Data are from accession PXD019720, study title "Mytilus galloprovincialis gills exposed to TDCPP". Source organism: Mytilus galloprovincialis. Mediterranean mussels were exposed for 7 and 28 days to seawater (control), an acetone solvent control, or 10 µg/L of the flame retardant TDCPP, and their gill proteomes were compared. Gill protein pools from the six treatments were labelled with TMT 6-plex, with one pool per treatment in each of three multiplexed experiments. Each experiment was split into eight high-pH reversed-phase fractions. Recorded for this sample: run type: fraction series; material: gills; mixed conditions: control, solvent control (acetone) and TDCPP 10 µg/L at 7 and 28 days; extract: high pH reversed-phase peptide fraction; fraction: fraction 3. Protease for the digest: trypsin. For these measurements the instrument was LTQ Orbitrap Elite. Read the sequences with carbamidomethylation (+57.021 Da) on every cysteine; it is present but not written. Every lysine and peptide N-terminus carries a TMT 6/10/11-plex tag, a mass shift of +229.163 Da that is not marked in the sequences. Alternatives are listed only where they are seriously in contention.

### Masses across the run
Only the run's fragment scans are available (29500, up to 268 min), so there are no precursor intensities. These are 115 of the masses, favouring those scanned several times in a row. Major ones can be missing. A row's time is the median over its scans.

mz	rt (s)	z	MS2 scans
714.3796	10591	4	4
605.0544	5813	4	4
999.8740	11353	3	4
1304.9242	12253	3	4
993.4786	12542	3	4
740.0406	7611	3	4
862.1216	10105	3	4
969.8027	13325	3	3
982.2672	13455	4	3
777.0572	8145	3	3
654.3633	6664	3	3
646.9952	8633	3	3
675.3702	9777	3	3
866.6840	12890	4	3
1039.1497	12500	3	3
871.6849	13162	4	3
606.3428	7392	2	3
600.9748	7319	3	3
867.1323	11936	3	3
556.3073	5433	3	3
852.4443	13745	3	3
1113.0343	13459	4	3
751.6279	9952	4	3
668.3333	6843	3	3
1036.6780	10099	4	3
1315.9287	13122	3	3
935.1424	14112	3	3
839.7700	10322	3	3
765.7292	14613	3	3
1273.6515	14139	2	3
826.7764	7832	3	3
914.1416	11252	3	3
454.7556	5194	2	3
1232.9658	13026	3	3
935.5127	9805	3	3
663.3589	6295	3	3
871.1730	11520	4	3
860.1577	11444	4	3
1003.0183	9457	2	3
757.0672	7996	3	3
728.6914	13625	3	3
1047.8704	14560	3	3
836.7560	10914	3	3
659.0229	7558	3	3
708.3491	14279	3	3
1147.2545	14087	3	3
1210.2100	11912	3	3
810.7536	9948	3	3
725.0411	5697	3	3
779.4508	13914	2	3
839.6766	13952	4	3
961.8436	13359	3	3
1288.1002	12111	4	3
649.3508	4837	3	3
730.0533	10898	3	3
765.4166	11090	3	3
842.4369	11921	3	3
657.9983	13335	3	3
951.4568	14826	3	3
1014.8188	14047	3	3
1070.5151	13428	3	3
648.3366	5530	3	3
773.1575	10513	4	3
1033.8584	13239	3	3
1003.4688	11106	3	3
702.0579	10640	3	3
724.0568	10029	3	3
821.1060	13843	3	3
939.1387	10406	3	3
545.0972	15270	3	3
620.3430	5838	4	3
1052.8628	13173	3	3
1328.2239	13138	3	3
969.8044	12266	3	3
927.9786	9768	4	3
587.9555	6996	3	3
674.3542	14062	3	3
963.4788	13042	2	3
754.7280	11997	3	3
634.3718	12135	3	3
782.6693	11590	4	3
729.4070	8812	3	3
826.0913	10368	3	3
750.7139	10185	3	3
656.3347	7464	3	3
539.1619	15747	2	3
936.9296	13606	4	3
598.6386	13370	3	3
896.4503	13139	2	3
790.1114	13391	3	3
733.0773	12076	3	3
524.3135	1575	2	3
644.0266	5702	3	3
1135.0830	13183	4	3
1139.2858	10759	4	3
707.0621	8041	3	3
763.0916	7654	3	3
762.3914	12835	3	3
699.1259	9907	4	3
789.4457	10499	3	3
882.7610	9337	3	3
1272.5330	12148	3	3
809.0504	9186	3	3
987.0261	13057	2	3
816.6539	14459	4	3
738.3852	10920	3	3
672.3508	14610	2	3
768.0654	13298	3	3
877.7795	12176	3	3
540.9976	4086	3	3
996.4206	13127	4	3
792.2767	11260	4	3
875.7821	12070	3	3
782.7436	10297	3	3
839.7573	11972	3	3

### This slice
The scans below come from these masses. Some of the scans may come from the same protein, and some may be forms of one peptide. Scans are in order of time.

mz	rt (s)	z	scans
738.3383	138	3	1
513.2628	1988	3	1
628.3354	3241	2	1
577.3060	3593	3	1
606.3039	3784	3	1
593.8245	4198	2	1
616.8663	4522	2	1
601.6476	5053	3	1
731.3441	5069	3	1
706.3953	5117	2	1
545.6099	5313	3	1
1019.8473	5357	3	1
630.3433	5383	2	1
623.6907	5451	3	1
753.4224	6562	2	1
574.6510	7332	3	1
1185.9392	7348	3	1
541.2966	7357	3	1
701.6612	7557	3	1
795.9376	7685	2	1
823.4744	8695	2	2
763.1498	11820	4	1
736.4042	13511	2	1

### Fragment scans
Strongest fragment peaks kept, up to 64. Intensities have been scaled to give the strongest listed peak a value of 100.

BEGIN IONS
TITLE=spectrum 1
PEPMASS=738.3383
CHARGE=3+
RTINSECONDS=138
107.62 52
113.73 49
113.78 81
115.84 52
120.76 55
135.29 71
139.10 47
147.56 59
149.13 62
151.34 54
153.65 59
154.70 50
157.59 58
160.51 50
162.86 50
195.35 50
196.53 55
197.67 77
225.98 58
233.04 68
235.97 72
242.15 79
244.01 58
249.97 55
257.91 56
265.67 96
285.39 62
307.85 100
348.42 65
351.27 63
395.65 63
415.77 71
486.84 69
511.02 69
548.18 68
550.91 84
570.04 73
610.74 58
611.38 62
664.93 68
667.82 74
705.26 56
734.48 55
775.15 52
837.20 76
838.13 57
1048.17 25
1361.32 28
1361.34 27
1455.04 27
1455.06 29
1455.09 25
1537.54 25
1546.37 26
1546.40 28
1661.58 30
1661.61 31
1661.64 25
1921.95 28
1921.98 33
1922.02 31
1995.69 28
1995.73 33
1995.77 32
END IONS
Interpreted peaks: -
Potential peptides: unknown

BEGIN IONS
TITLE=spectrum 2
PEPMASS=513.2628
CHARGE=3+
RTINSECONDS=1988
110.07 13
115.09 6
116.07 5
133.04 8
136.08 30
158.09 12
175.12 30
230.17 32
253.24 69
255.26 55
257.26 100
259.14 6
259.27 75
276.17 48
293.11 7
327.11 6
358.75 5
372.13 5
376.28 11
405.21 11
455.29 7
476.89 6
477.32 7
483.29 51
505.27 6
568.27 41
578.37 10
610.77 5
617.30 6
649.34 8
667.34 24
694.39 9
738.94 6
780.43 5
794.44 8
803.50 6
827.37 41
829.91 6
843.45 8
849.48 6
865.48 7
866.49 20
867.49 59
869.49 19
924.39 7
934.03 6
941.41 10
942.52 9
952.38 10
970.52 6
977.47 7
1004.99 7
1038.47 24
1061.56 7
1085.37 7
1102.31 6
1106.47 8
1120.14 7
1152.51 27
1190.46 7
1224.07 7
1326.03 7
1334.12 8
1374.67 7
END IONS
Interpreted peaks: y1+ = 175.12; y2+ = 276.17; y3+ = 405.21; y4+ = 568.27; y5+ = 667.34; y6+ = 827.37; y7+ = 941.41; y8+ = 1038.47; y9+ = 1152.51; b6+ = 970.52; y1-NH3+ = 158.09; y2-NH3+ = 259.14; y7-NH3+ = 924.39; b2-NH3+ = 483.29; b4-NH3+ = 694.39; a6+ = 942.52; internal-PNC = 372.13; immonium C(cam) = 133.04; immonium Y = 136.08; whole tag = 230.17
Potential peptides: {"RNPNCVYETR": "99%"}

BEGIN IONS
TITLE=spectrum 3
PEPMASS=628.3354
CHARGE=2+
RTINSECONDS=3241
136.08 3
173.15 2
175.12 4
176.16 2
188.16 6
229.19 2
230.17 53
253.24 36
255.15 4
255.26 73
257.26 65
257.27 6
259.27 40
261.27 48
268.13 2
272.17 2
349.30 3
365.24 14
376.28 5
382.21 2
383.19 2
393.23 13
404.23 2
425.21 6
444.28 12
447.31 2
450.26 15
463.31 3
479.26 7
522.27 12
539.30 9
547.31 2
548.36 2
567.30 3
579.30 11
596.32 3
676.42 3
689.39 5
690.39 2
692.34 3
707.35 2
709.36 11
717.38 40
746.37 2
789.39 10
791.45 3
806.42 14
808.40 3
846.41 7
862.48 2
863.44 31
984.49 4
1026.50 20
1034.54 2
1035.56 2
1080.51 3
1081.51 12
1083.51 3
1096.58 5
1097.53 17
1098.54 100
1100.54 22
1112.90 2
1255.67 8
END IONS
Interpreted peaks: y1+ = 175.12; y2+ = 272.17; y5+ = 539.30; y6+ = 596.32; y7+ = 709.36; y8+ = 806.42; y9+ = 863.44; b1+ = 393.23; b2+ = 450.26; b3+ = 547.31; b5+ = 717.38; b8+ = 984.49; y2-NH3+ = 255.15; y4-NH3+ = 425.21; y5-NH3+ = 522.27; y7-NH3+ = 692.34; y8-NH3+ = 789.39; y9-NH3+ = 846.41; a1+ = 365.24; parent+ = 1255.67; internal-GPP(ox) = 268.13; immonium Y = 136.08; whole tag = 230.17
Potential peptides: {"YGPP(ox)GPP(ox)GPR": "75%", "other": "25%"}

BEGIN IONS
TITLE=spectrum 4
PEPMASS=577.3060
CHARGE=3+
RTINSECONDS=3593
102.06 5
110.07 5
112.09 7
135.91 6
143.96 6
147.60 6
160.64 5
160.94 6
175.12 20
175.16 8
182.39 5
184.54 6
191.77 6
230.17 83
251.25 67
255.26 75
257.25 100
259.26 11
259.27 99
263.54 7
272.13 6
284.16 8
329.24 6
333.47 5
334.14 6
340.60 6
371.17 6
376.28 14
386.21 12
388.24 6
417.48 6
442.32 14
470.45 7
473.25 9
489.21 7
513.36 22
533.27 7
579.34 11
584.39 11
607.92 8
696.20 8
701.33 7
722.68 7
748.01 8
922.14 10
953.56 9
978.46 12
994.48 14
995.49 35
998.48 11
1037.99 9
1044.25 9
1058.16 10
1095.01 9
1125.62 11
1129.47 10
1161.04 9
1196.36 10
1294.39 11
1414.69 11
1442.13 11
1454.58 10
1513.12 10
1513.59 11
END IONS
Interpreted peaks: y1+ = 175.12; y3+ = 386.21; y4+ = 473.25; b1+ = 329.24; b2+ = 442.32; b3+ = 513.36; b4+ = 584.39; y2-NH3+ = 272.13; immonium R-NH3 = 112.09; whole tag = 230.17
Potential peptides: {"VLAATDADDRSPNR": "90%"}

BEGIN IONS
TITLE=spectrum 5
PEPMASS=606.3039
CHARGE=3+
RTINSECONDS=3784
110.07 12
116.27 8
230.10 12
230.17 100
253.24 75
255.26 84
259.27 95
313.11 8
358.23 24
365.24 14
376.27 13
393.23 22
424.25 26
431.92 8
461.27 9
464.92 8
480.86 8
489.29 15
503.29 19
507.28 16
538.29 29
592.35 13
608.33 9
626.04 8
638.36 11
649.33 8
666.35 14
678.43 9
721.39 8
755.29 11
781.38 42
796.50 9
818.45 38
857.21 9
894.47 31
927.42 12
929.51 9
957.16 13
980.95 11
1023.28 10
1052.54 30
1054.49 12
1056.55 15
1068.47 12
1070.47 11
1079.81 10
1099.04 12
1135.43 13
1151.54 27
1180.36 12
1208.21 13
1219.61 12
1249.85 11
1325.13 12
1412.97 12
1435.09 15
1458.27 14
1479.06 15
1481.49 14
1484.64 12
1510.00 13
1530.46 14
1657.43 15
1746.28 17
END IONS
Interpreted peaks: y4+ = 503.29; y6+ = 781.38; y7+ = 894.47; y8+ = 1054.49; y9+ = 1151.54; b2+ = 424.25; b3+ = 538.29; b4+ = 666.35; b4-NH3+ = 649.33; a4+ = 638.36; immonium H = 110.07; whole tag = 230.17
Potential peptides: {"GHNQPCIYDNTIR": "99%"}

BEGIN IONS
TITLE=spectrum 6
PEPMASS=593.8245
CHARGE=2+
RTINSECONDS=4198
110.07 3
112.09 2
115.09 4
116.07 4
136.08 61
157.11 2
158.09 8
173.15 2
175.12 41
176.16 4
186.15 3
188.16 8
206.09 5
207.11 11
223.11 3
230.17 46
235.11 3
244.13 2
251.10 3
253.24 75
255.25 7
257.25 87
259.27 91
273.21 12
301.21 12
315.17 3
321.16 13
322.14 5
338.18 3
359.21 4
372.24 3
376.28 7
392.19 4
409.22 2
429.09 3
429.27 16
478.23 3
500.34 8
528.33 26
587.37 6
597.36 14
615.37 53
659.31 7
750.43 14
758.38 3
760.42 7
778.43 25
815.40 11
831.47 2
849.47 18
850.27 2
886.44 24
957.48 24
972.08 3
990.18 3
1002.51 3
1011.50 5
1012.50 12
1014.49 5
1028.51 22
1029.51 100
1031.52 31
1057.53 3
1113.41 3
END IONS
Interpreted peaks: y1+ = 175.12; y2+ = 338.18; y3+ = 409.22; y5+ = 659.31; y6+ = 758.38; y7+ = 815.40; y8+ = 886.44; b1+ = 301.21; b2+ = 372.24; b3+ = 429.27; b4+ = 528.33; b5+ = 615.37; b6+ = 778.43; b7+ = 849.47; y1-H2O+ = 157.11; y1-NH3+ = 158.09; y2-NH3+ = 321.16; y3-NH3+ = 392.19; b5-H2O+ = 597.36; b6-H2O+ = 760.42; a1+ = 273.21; a4+ = 500.34; a5+ = 587.37; a6+ = 750.43; internal-GVS = 244.13; internal-AGVS = 315.17; internal-SYA = 322.14; immonium R-NH3 = 112.09; immonium Y = 136.08; whole tag = 230.17
Potential peptides: {"AAGVSYAYR": "99%"}

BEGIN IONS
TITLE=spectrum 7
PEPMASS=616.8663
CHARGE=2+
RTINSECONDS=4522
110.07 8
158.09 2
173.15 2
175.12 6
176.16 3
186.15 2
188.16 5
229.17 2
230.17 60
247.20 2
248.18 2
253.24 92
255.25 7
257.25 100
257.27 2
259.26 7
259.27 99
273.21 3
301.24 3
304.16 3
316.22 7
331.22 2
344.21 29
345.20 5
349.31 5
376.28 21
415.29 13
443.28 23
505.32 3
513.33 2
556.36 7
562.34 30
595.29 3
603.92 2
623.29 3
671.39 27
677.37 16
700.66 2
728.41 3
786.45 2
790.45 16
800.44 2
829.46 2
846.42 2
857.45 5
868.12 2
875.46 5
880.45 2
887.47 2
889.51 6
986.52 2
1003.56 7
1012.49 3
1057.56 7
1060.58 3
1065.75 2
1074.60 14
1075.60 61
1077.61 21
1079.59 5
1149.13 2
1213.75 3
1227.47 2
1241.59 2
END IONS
Interpreted peaks: y1+ = 376.28; y2+ = 505.32; y3+ = 562.34; y4+ = 677.37; y5+ = 790.45; y6+ = 889.51; b1+ = 344.21; b2+ = 443.28; b3+ = 556.36; b4+ = 671.39; b5+ = 728.41; b6+ = 857.45; a1+ = 316.22; a2+ = 415.29; a6+ = 829.46; whole tag = 230.17
Potential peptides: {"NVIDGEK": "99%"}

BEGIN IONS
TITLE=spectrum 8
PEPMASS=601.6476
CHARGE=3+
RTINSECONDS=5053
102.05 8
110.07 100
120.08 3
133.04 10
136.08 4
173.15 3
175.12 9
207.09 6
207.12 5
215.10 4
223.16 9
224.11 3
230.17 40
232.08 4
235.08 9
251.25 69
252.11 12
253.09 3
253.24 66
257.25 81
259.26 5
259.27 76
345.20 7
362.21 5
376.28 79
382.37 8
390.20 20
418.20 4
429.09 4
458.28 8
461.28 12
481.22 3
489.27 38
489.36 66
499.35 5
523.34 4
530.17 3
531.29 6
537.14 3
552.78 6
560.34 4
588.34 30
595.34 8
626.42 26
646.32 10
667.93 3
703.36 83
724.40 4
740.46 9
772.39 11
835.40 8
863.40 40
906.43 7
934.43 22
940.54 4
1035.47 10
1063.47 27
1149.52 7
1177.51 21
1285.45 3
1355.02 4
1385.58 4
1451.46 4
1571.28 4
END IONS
Interpreted peaks: y1+ = 376.28; y2+ = 489.36; y3+ = 626.42; y4+ = 740.46; y6+ = 940.54; b1+ = 390.20; b2+ = 489.27; b3+ = 588.34; b4+ = 703.36; b5+ = 863.40; b6+ = 934.43; b7+ = 1063.47; b8+ = 1177.51; a1+ = 362.21; a2+ = 461.28; a3+ = 560.34; a5+ = 835.40; a6+ = 906.43; a8+ = 1149.52; internal-VD = 215.10; internal-NH-CO = 224.11; internal-CA = 232.08; internal-NH = 252.11; immonium E = 102.05; immonium H = 110.07; immonium C(cam) = 133.04; whole tag = 230.17
Potential peptides: {"CVVDCAENHIK": "99%"}

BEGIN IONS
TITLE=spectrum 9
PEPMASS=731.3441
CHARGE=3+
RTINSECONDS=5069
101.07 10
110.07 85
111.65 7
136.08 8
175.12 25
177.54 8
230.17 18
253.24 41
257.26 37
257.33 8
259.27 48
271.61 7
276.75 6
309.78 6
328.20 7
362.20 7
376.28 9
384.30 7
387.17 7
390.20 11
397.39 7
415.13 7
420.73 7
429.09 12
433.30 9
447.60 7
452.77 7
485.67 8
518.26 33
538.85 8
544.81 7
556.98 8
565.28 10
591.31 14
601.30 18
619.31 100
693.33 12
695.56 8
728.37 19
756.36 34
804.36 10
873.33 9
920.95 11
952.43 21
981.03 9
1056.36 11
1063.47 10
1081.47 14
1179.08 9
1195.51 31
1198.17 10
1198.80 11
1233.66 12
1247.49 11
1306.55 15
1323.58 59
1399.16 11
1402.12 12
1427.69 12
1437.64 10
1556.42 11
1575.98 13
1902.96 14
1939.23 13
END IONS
Interpreted peaks: y1+ = 175.12; y4+ = 565.28; y5+ = 693.33; y7+ = 952.43; y8+ = 1081.47; y9+ = 1195.51; y10+ = 1323.58; b1+ = 390.20; b2+ = 518.26; b3+ = 619.31; b4+ = 756.36; y6-NH3+ = 804.36; y8-H2O+ = 1063.47; y10-NH3+ = 1306.55; b3-H2O+ = 601.30; a1+ = 362.20; a3+ = 591.31; a4+ = 728.37; immonium Q = 101.07; immonium H = 110.07; whole tag = 230.17
Potential peptides: {"CQTHIQNEMQQFQDR": "99%"}

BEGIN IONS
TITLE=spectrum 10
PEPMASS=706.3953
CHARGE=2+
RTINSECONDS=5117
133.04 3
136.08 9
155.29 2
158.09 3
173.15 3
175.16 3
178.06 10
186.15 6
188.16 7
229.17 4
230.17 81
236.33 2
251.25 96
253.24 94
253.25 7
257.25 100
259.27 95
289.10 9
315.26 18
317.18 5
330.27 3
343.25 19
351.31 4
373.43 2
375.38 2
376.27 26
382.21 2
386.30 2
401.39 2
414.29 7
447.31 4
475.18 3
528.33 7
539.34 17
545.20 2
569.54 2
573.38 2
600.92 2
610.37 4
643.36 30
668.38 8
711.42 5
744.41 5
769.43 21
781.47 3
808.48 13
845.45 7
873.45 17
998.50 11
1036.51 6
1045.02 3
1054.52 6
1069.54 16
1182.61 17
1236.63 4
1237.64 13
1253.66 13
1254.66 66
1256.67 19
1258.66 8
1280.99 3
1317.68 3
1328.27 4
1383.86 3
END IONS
Interpreted peaks: y1+ = 376.27; y2+ = 539.34; y3+ = 668.38; y4+ = 769.43; y6+ = 998.50; y7+ = 1069.54; b1+ = 343.25; b2+ = 414.29; b3+ = 528.33; b4+ = 643.36; b5+ = 744.41; b6+ = 873.45; b7+ = 1036.51; a1+ = 315.26; a2+ = 386.30; a6+ = 845.45; immonium Y = 136.08; whole tag = 230.17
Potential peptides: {"LANDTEYK": "99%"}

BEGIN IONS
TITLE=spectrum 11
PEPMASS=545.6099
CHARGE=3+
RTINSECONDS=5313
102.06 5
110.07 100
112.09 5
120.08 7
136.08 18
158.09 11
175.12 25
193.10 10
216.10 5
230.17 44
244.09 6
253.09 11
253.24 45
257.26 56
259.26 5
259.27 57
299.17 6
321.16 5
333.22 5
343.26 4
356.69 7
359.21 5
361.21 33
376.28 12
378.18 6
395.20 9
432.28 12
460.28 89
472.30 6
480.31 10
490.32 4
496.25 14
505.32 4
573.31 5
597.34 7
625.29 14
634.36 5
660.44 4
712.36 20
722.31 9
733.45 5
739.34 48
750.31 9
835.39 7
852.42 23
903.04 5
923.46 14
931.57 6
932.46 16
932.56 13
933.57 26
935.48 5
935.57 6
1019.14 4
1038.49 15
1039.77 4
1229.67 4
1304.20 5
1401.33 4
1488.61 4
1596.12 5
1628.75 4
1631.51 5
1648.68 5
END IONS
Interpreted peaks: y1+ = 175.12; y3+ = 395.20; y4+ = 496.25; y5+ = 625.29; y6+ = 739.34; y7+ = 852.42; y8+ = 923.46; y9+ = 1038.49; b1+ = 361.21; b2+ = 460.28; b3+ = 597.34; b3++ = 299.17; b4+ = 712.36; b4++ = 356.69; y1-NH3+ = 158.09; y2-NH3+ = 321.16; y3-NH3+ = 378.18; y6-NH3+ = 722.31; y7-NH3+ = 835.39; a1+ = 333.22; a2+ = 432.28; internal-NE-CO = 216.10; internal-NE = 244.09; internal-HD = 253.09; immonium E = 102.06; immonium H = 110.07; immonium R-NH3 = 112.09; immonium Y = 136.08; whole tag = 230.17
Potential peptides: {"MVHDALNETGYR": "99%"}

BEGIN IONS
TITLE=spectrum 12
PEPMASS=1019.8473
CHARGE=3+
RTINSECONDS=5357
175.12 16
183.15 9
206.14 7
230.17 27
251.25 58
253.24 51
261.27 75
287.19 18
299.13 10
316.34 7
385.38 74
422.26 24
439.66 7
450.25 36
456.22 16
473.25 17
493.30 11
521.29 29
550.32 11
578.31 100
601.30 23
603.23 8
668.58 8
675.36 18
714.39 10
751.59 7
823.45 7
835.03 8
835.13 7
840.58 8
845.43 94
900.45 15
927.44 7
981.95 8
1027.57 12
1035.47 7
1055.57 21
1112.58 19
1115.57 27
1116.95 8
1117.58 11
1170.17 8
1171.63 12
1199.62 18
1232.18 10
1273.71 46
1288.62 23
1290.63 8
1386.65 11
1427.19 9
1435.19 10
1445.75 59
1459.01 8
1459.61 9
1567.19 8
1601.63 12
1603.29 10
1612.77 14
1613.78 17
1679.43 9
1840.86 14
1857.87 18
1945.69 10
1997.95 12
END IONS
Interpreted peaks: -
Potential peptides: unknown

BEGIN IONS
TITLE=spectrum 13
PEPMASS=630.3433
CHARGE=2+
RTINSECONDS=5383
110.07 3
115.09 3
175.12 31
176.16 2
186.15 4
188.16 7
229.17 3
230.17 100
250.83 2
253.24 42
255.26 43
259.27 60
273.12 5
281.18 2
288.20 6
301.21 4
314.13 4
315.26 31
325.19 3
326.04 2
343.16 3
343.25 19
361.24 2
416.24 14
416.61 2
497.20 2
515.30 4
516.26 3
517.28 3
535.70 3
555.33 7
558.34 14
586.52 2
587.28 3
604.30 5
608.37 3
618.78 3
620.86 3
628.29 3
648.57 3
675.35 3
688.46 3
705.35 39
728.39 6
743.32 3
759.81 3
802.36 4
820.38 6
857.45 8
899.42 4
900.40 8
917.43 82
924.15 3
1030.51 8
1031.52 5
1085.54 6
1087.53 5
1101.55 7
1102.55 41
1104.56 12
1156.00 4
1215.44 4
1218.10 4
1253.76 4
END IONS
Interpreted peaks: y1+ = 175.12; y5+ = 517.28; y6+ = 604.30; y7+ = 705.35; y8+ = 820.38; y9+ = 917.43; b1+ = 343.25; b3+ = 555.33; b7+ = 857.45; y2-NH3+ = 273.12; y6-NH3+ = 587.28; y8-H2O+ = 802.36; y9-H2O+ = 899.42; y9-NH3+ = 900.40; a1+ = 315.26; internal-PDT = 314.13; internal-GGLD = 343.16; whole tag = 230.17
Potential peptides: {"IPDTSGGLDR": "99%"}

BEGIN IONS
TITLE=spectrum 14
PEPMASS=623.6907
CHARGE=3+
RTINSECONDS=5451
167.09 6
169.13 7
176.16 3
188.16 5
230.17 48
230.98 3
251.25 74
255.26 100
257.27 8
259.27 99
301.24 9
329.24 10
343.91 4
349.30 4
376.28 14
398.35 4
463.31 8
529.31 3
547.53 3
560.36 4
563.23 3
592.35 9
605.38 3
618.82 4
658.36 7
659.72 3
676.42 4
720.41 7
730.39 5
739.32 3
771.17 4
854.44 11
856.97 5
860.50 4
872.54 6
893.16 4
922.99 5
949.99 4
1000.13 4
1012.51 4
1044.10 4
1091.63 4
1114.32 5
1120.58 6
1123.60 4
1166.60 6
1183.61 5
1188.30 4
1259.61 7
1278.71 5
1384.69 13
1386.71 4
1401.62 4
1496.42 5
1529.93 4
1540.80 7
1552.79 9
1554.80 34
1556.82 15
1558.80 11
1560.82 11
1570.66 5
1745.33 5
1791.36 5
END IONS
Interpreted peaks: -
Potential peptides: none found

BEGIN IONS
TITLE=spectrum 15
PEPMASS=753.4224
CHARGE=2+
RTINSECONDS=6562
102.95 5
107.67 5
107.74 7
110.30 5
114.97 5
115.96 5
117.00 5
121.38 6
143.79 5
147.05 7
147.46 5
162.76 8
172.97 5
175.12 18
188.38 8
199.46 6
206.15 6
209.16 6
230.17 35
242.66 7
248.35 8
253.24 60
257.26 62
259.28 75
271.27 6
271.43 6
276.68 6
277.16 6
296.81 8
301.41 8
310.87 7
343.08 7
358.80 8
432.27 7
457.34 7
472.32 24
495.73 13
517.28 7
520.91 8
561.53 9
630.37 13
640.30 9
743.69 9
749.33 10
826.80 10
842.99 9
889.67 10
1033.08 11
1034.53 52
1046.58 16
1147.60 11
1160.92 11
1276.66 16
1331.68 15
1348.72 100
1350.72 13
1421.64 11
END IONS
Interpreted peaks: y1+ = 175.12; y4+ = 472.32; y10+ = 1046.58; b3+ = 517.28; b4+ = 630.37; b8+ = 1034.53; b9+ = 1147.60; a2+ = 432.27; whole tag = 230.17
Potential peptides: {"TEGISTTDIIAR": "99%"}

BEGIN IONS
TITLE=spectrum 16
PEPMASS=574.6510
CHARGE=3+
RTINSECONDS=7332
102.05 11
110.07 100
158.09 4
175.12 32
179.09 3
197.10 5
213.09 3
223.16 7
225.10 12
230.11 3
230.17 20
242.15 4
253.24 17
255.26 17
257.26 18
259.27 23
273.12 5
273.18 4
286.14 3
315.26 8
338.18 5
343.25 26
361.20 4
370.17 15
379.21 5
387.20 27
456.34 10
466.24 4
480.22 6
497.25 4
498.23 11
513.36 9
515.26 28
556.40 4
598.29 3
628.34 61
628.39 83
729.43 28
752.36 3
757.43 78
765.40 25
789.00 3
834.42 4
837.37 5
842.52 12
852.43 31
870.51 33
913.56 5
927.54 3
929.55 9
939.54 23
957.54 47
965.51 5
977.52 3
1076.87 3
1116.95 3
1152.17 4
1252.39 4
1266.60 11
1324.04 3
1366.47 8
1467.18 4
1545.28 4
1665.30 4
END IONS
Interpreted peaks: y1+ = 175.12; y3+ = 387.20; y4+ = 515.26; y5+ = 628.34; y6+ = 765.40; y7+ = 852.43; y8+ = 965.51; y11+ = 1266.60; b1+ = 343.25; b2+ = 456.34; b3+ = 513.36; b4+ = 628.39; b5+ = 757.43; b6+ = 870.51; b7+ = 957.54; y1-NH3+ = 158.09; y2-NH3+ = 273.12; y3-NH3+ = 370.17; y4-H2O+ = 497.25; y4-NH3+ = 498.23; y7-H2O+ = 834.42; b7-H2O+ = 939.54; a1+ = 315.26; a5+ = 729.43; a6+ = 842.52; a7+ = 929.55; internal-SH-CO = 197.10; internal-PD = 213.09; internal-SH = 225.10; internal-IQ = 242.15; internal-IGD = 286.14; internal-LSH = 338.18; internal-HIQ = 379.21; internal-SHIQ = 466.24; immonium E = 102.05; immonium H = 110.07; whole tag = 230.17
Potential peptides: {"IIGDELSHIQPDR": "99%"}

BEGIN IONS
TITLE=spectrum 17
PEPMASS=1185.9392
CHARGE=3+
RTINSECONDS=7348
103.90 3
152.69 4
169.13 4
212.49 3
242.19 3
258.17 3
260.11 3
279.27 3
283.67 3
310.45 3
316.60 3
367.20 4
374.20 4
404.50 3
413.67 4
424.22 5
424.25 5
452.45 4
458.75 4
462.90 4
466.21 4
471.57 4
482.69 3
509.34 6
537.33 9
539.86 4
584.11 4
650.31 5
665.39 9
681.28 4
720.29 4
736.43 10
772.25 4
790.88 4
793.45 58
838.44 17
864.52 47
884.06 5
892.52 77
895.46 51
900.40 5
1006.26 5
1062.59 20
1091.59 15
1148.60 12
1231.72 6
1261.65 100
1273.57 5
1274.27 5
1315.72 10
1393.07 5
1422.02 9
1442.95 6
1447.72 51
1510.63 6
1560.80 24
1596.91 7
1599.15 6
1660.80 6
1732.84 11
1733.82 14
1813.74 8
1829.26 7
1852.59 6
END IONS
Interpreted peaks: y8+ = 838.44; y9+ = 895.46; y11+ = 1091.59; y12+ = 1148.60; y13+ = 1261.65; y15+ = 1447.72; y16+ = 1560.80; y18+ = 1732.84; b2+ = 424.25; b3+ = 537.33; b5+ = 665.39; b6+ = 736.43; b7+ = 793.45; b8+ = 892.52; b10+ = 1062.59; b13+ = 1315.72; a3+ = 509.34; a8+ = 864.52; internal-VP(ox)GP = 367.20; internal-P(ox)GPVG = 424.22; y18+ 13C = 1733.82
Potential peptides: {"GHLGAAGVP(ox)GPVGPEGPQGDIGEP(ox)GPVGPP(ox)GELGPR": "35%", "other": "65%"}

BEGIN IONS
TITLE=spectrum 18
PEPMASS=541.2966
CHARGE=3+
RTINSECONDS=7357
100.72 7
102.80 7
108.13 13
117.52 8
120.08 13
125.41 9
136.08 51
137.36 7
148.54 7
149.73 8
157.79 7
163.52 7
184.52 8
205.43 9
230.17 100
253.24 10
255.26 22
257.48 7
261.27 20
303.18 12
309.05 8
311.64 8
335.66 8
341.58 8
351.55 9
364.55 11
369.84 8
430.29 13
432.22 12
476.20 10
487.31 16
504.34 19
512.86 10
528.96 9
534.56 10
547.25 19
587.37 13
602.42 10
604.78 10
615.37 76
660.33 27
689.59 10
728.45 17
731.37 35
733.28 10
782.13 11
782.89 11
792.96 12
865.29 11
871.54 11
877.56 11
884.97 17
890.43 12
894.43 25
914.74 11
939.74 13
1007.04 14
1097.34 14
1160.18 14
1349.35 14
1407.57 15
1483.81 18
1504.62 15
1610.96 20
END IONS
Interpreted peaks: y2+ = 303.18; y3+ = 432.22; y4+ = 547.25; y5+ = 660.33; y6+ = 731.37; y7+ = 894.43; b2+ = 430.29; b3+ = 487.31; b4+ = 615.37; b5+ = 728.45; a4+ = 587.37; immonium Y = 136.08; whole tag = 230.17
Potential peptides: {"LSGQLYAIDEQR": "99%"}

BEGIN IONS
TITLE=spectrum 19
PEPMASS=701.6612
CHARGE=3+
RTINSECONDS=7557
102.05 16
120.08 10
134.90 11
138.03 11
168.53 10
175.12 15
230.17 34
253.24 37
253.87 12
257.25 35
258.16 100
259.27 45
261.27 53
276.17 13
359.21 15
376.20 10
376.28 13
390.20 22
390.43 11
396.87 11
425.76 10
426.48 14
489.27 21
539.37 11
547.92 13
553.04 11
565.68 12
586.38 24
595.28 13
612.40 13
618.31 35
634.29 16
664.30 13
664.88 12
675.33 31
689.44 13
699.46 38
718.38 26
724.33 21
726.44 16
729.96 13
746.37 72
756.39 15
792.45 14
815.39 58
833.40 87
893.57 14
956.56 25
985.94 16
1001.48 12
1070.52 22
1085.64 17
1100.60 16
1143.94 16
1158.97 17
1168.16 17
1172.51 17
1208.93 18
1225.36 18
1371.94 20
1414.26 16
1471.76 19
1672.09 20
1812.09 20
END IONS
Interpreted peaks: y1+ = 175.12; y2+ = 276.17; y5+ = 595.28; y6+ = 724.33; b1+ = 390.20; b2+ = 489.27; b3+ = 618.31; b4+ = 675.33; b5+ = 746.37; b6+ = 833.40; y2-H2O+ = 258.16; b6-H2O+ = 815.39; a5+ = 718.38; immonium E = 102.05; immonium F = 120.08; whole tag = 230.17
Potential peptides: {"CVEGASVSSICEFGDTR": "99%"}

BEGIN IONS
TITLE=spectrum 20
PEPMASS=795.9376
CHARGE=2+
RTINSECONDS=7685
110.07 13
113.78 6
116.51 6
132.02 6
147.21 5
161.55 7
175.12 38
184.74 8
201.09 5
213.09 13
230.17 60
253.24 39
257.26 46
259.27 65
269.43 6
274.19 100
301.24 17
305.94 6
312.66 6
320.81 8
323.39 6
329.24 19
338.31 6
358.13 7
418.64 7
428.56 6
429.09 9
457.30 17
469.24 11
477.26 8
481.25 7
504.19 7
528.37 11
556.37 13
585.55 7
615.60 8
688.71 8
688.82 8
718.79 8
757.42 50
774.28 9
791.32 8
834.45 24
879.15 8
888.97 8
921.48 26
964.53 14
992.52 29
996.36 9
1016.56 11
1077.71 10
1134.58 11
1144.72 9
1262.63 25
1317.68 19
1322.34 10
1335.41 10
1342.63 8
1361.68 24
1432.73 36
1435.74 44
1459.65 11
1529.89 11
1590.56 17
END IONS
Interpreted peaks: y1+ = 175.12; y2+ = 274.19; y7+ = 757.42; y10+ = 1134.58; y11+ = 1262.63; b1+ = 329.24; b2+ = 457.30; b3+ = 556.37; b5+ = 834.45; b6+ = 921.48; b7+ = 992.52; b10+ = 1317.68; y4-NH3+ = 469.24; a1+ = 301.24; a3+ = 528.37; a7+ = 964.53; whole tag = 230.17
Potential peptides: {"VQVYDSALPDVR": "99%"}

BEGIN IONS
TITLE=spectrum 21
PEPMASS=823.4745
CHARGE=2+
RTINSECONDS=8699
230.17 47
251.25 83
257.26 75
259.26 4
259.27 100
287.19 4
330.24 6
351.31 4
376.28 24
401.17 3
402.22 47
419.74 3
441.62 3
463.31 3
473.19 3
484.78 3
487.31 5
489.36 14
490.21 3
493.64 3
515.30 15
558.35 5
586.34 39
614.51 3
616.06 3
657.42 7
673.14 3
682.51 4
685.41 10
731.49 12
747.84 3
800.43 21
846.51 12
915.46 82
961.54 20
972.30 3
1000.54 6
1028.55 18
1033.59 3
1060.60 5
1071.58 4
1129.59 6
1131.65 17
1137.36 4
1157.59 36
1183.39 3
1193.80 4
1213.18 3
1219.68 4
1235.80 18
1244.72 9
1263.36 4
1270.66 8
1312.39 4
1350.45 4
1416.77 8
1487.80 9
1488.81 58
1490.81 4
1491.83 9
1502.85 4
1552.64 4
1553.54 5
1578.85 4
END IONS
Interpreted peaks: y1+ = 376.28; y2+ = 489.36; y4+ = 731.49; y5+ = 846.51; y6+ = 961.54; y7+ = 1060.60; y8+ = 1131.65; y9+ = 1244.72; b1+ = 287.19; b2+ = 402.22; b3+ = 515.30; b4+ = 586.34; b5+ = 685.41; b6+ = 800.43; b7+ = 915.46; b8+ = 1028.55; b9+ = 1157.59; b10+ = 1270.66; a3+ = 487.31; a4+ = 558.35; a5+ = 657.42; a9+ = 1129.59; internal-AVDD = 401.17; internal-DDIE = 473.19; whole tag = 230.17
Potential peptides: {"GDIAVDDIELK": "99%"}

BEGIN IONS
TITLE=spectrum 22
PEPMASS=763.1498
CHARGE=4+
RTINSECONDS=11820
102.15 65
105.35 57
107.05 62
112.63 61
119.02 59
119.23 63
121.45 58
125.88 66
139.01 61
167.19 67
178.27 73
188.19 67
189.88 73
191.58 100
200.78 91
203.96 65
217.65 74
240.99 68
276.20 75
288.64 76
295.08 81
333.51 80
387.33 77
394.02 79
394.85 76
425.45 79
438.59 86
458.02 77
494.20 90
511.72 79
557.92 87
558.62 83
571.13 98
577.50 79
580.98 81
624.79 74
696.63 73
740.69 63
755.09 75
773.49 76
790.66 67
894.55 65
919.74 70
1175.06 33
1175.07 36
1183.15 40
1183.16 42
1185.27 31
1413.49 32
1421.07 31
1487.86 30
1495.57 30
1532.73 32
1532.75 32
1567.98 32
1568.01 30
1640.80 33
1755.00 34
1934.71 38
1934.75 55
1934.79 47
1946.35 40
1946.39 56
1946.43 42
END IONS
Interpreted peaks: -
Potential peptides: none found

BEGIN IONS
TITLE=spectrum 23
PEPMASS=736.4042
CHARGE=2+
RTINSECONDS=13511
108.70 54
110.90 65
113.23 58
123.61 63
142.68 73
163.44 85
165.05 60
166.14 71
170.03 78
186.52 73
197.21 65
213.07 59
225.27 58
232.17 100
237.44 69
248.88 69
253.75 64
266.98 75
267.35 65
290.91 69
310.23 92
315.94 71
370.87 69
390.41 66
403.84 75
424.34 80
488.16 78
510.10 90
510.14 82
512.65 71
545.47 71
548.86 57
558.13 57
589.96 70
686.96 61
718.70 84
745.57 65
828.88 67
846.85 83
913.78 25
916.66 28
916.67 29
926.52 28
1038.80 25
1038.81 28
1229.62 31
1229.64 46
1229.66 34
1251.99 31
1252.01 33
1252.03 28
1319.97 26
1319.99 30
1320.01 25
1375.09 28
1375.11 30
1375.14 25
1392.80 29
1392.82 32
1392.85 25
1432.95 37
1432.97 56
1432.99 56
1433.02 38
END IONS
Interpreted peaks: -
Potential peptides: unknown

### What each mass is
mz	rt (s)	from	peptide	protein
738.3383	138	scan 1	unknown	-
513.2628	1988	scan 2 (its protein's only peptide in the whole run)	RNPNCVYETR	Cilia- and flagella-associated protein 77 (A0A8B6F8W6) (rests on one peptide)
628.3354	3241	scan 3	YGPP(ox)GPP(ox)GPR (uncertain)	Collagen, type V/XI/XXIV/XXVII, alpha (A0A8B6G747), if the peptide is right
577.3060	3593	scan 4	VLAATDADDRSPNR	Protocadherin Fat 4 (A0A8B6C553)
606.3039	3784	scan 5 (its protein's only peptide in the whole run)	GHNQPCIYDNTIR	carbamoyl-phosphate synthase (glutamine-hydrolyzing) (A0A8B6BPD6) (rests on one peptide)
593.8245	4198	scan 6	AAGVSYAYR	Collagen, type V/XI/XXIV/XXVII, alpha (A0A8B6G747)
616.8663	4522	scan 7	NVIDGEK	Peptidase M24 domain-containing protein (A0A8B6DFV3)
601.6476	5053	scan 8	CVVDCAENHIK	Protein FAM136A (A0A8B6EIP6)
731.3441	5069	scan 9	CQTHIQNEMQQFQDR	Protein FAM136A (A0A8B6EIP6)
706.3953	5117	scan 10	LANDTEYK	DUF5580 domain-containing protein (A0A8B6D7Z3)
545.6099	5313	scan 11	MVHDALNETGYR	DUF5580 domain-containing protein (A0A8B6D7Z3)
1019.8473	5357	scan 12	unknown	-
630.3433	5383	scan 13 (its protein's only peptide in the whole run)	IPDTSGGLDR	Heat shock 70 kDa protein 12A (A0A8B6BF19) (rests on one peptide)
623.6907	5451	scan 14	unknown	-
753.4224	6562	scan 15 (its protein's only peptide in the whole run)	TEGISTTDIIAR	choline-phosphate cytidylyltransferase (A0A8B6HI88) (rests on one peptide)
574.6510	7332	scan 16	IIGDELSHIQPDR	DUF5580 domain-containing protein (A0A8B6D7Z3)
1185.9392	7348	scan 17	GHLGAAGVP(ox)GPVGPEGPQGDIGEP(ox)GPVGPP(ox)GELGPR (only a guess)	Collagen, type V/XI/XXIV/XXVII, alpha (A0A8B6G747), if the peptide is right
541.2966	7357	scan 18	LSGQLYAIDEQR	DUF5580 domain-containing protein (A0A8B6D7Z3)
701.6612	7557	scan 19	CVEGASVSSICEFGDTR	Peptidase M24 domain-containing protein (A0A8B6DFV3)
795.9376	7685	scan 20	VQVYDSALPDVR	Protocadherin Fat 4 (A0A8B6C553)
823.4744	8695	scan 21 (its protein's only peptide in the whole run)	GDIAVDDIELK	Metalloendopeptidase (A0A8B6BG18) (rests on one peptide)
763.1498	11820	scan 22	unknown	-
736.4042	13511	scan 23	unknown	-

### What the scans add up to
- Scans 4 and 20: 2 peptides of Protocadherin Fat 4 (MGAL_10B050667, A0A8B6C553). These scans cover residues 57-70 and 2317-2328 of its 2999 residues.
- Scans 7 and 19: 2 peptides of Peptidase M24 domain-containing protein (MGAL_10B088931, A0A8B6DFV3). These scans cover residues 38-54 and 192-198 of its 387 residues.
- Scans 8 and 9: 2 peptides of Protein FAM136A (MGAL_10B013785, A0A8B6EIP6). These scans cover residues 43-57 and 92-102 of its 121 residues.
- Scans 10, 11, 16 and 18: 4 peptides of DUF5580 domain-containing protein (MGAL_10B053419, A0A8B6D7Z3). These scans cover residues 201-208, 295-307, 426-437 and 649-660 of its 724 residues.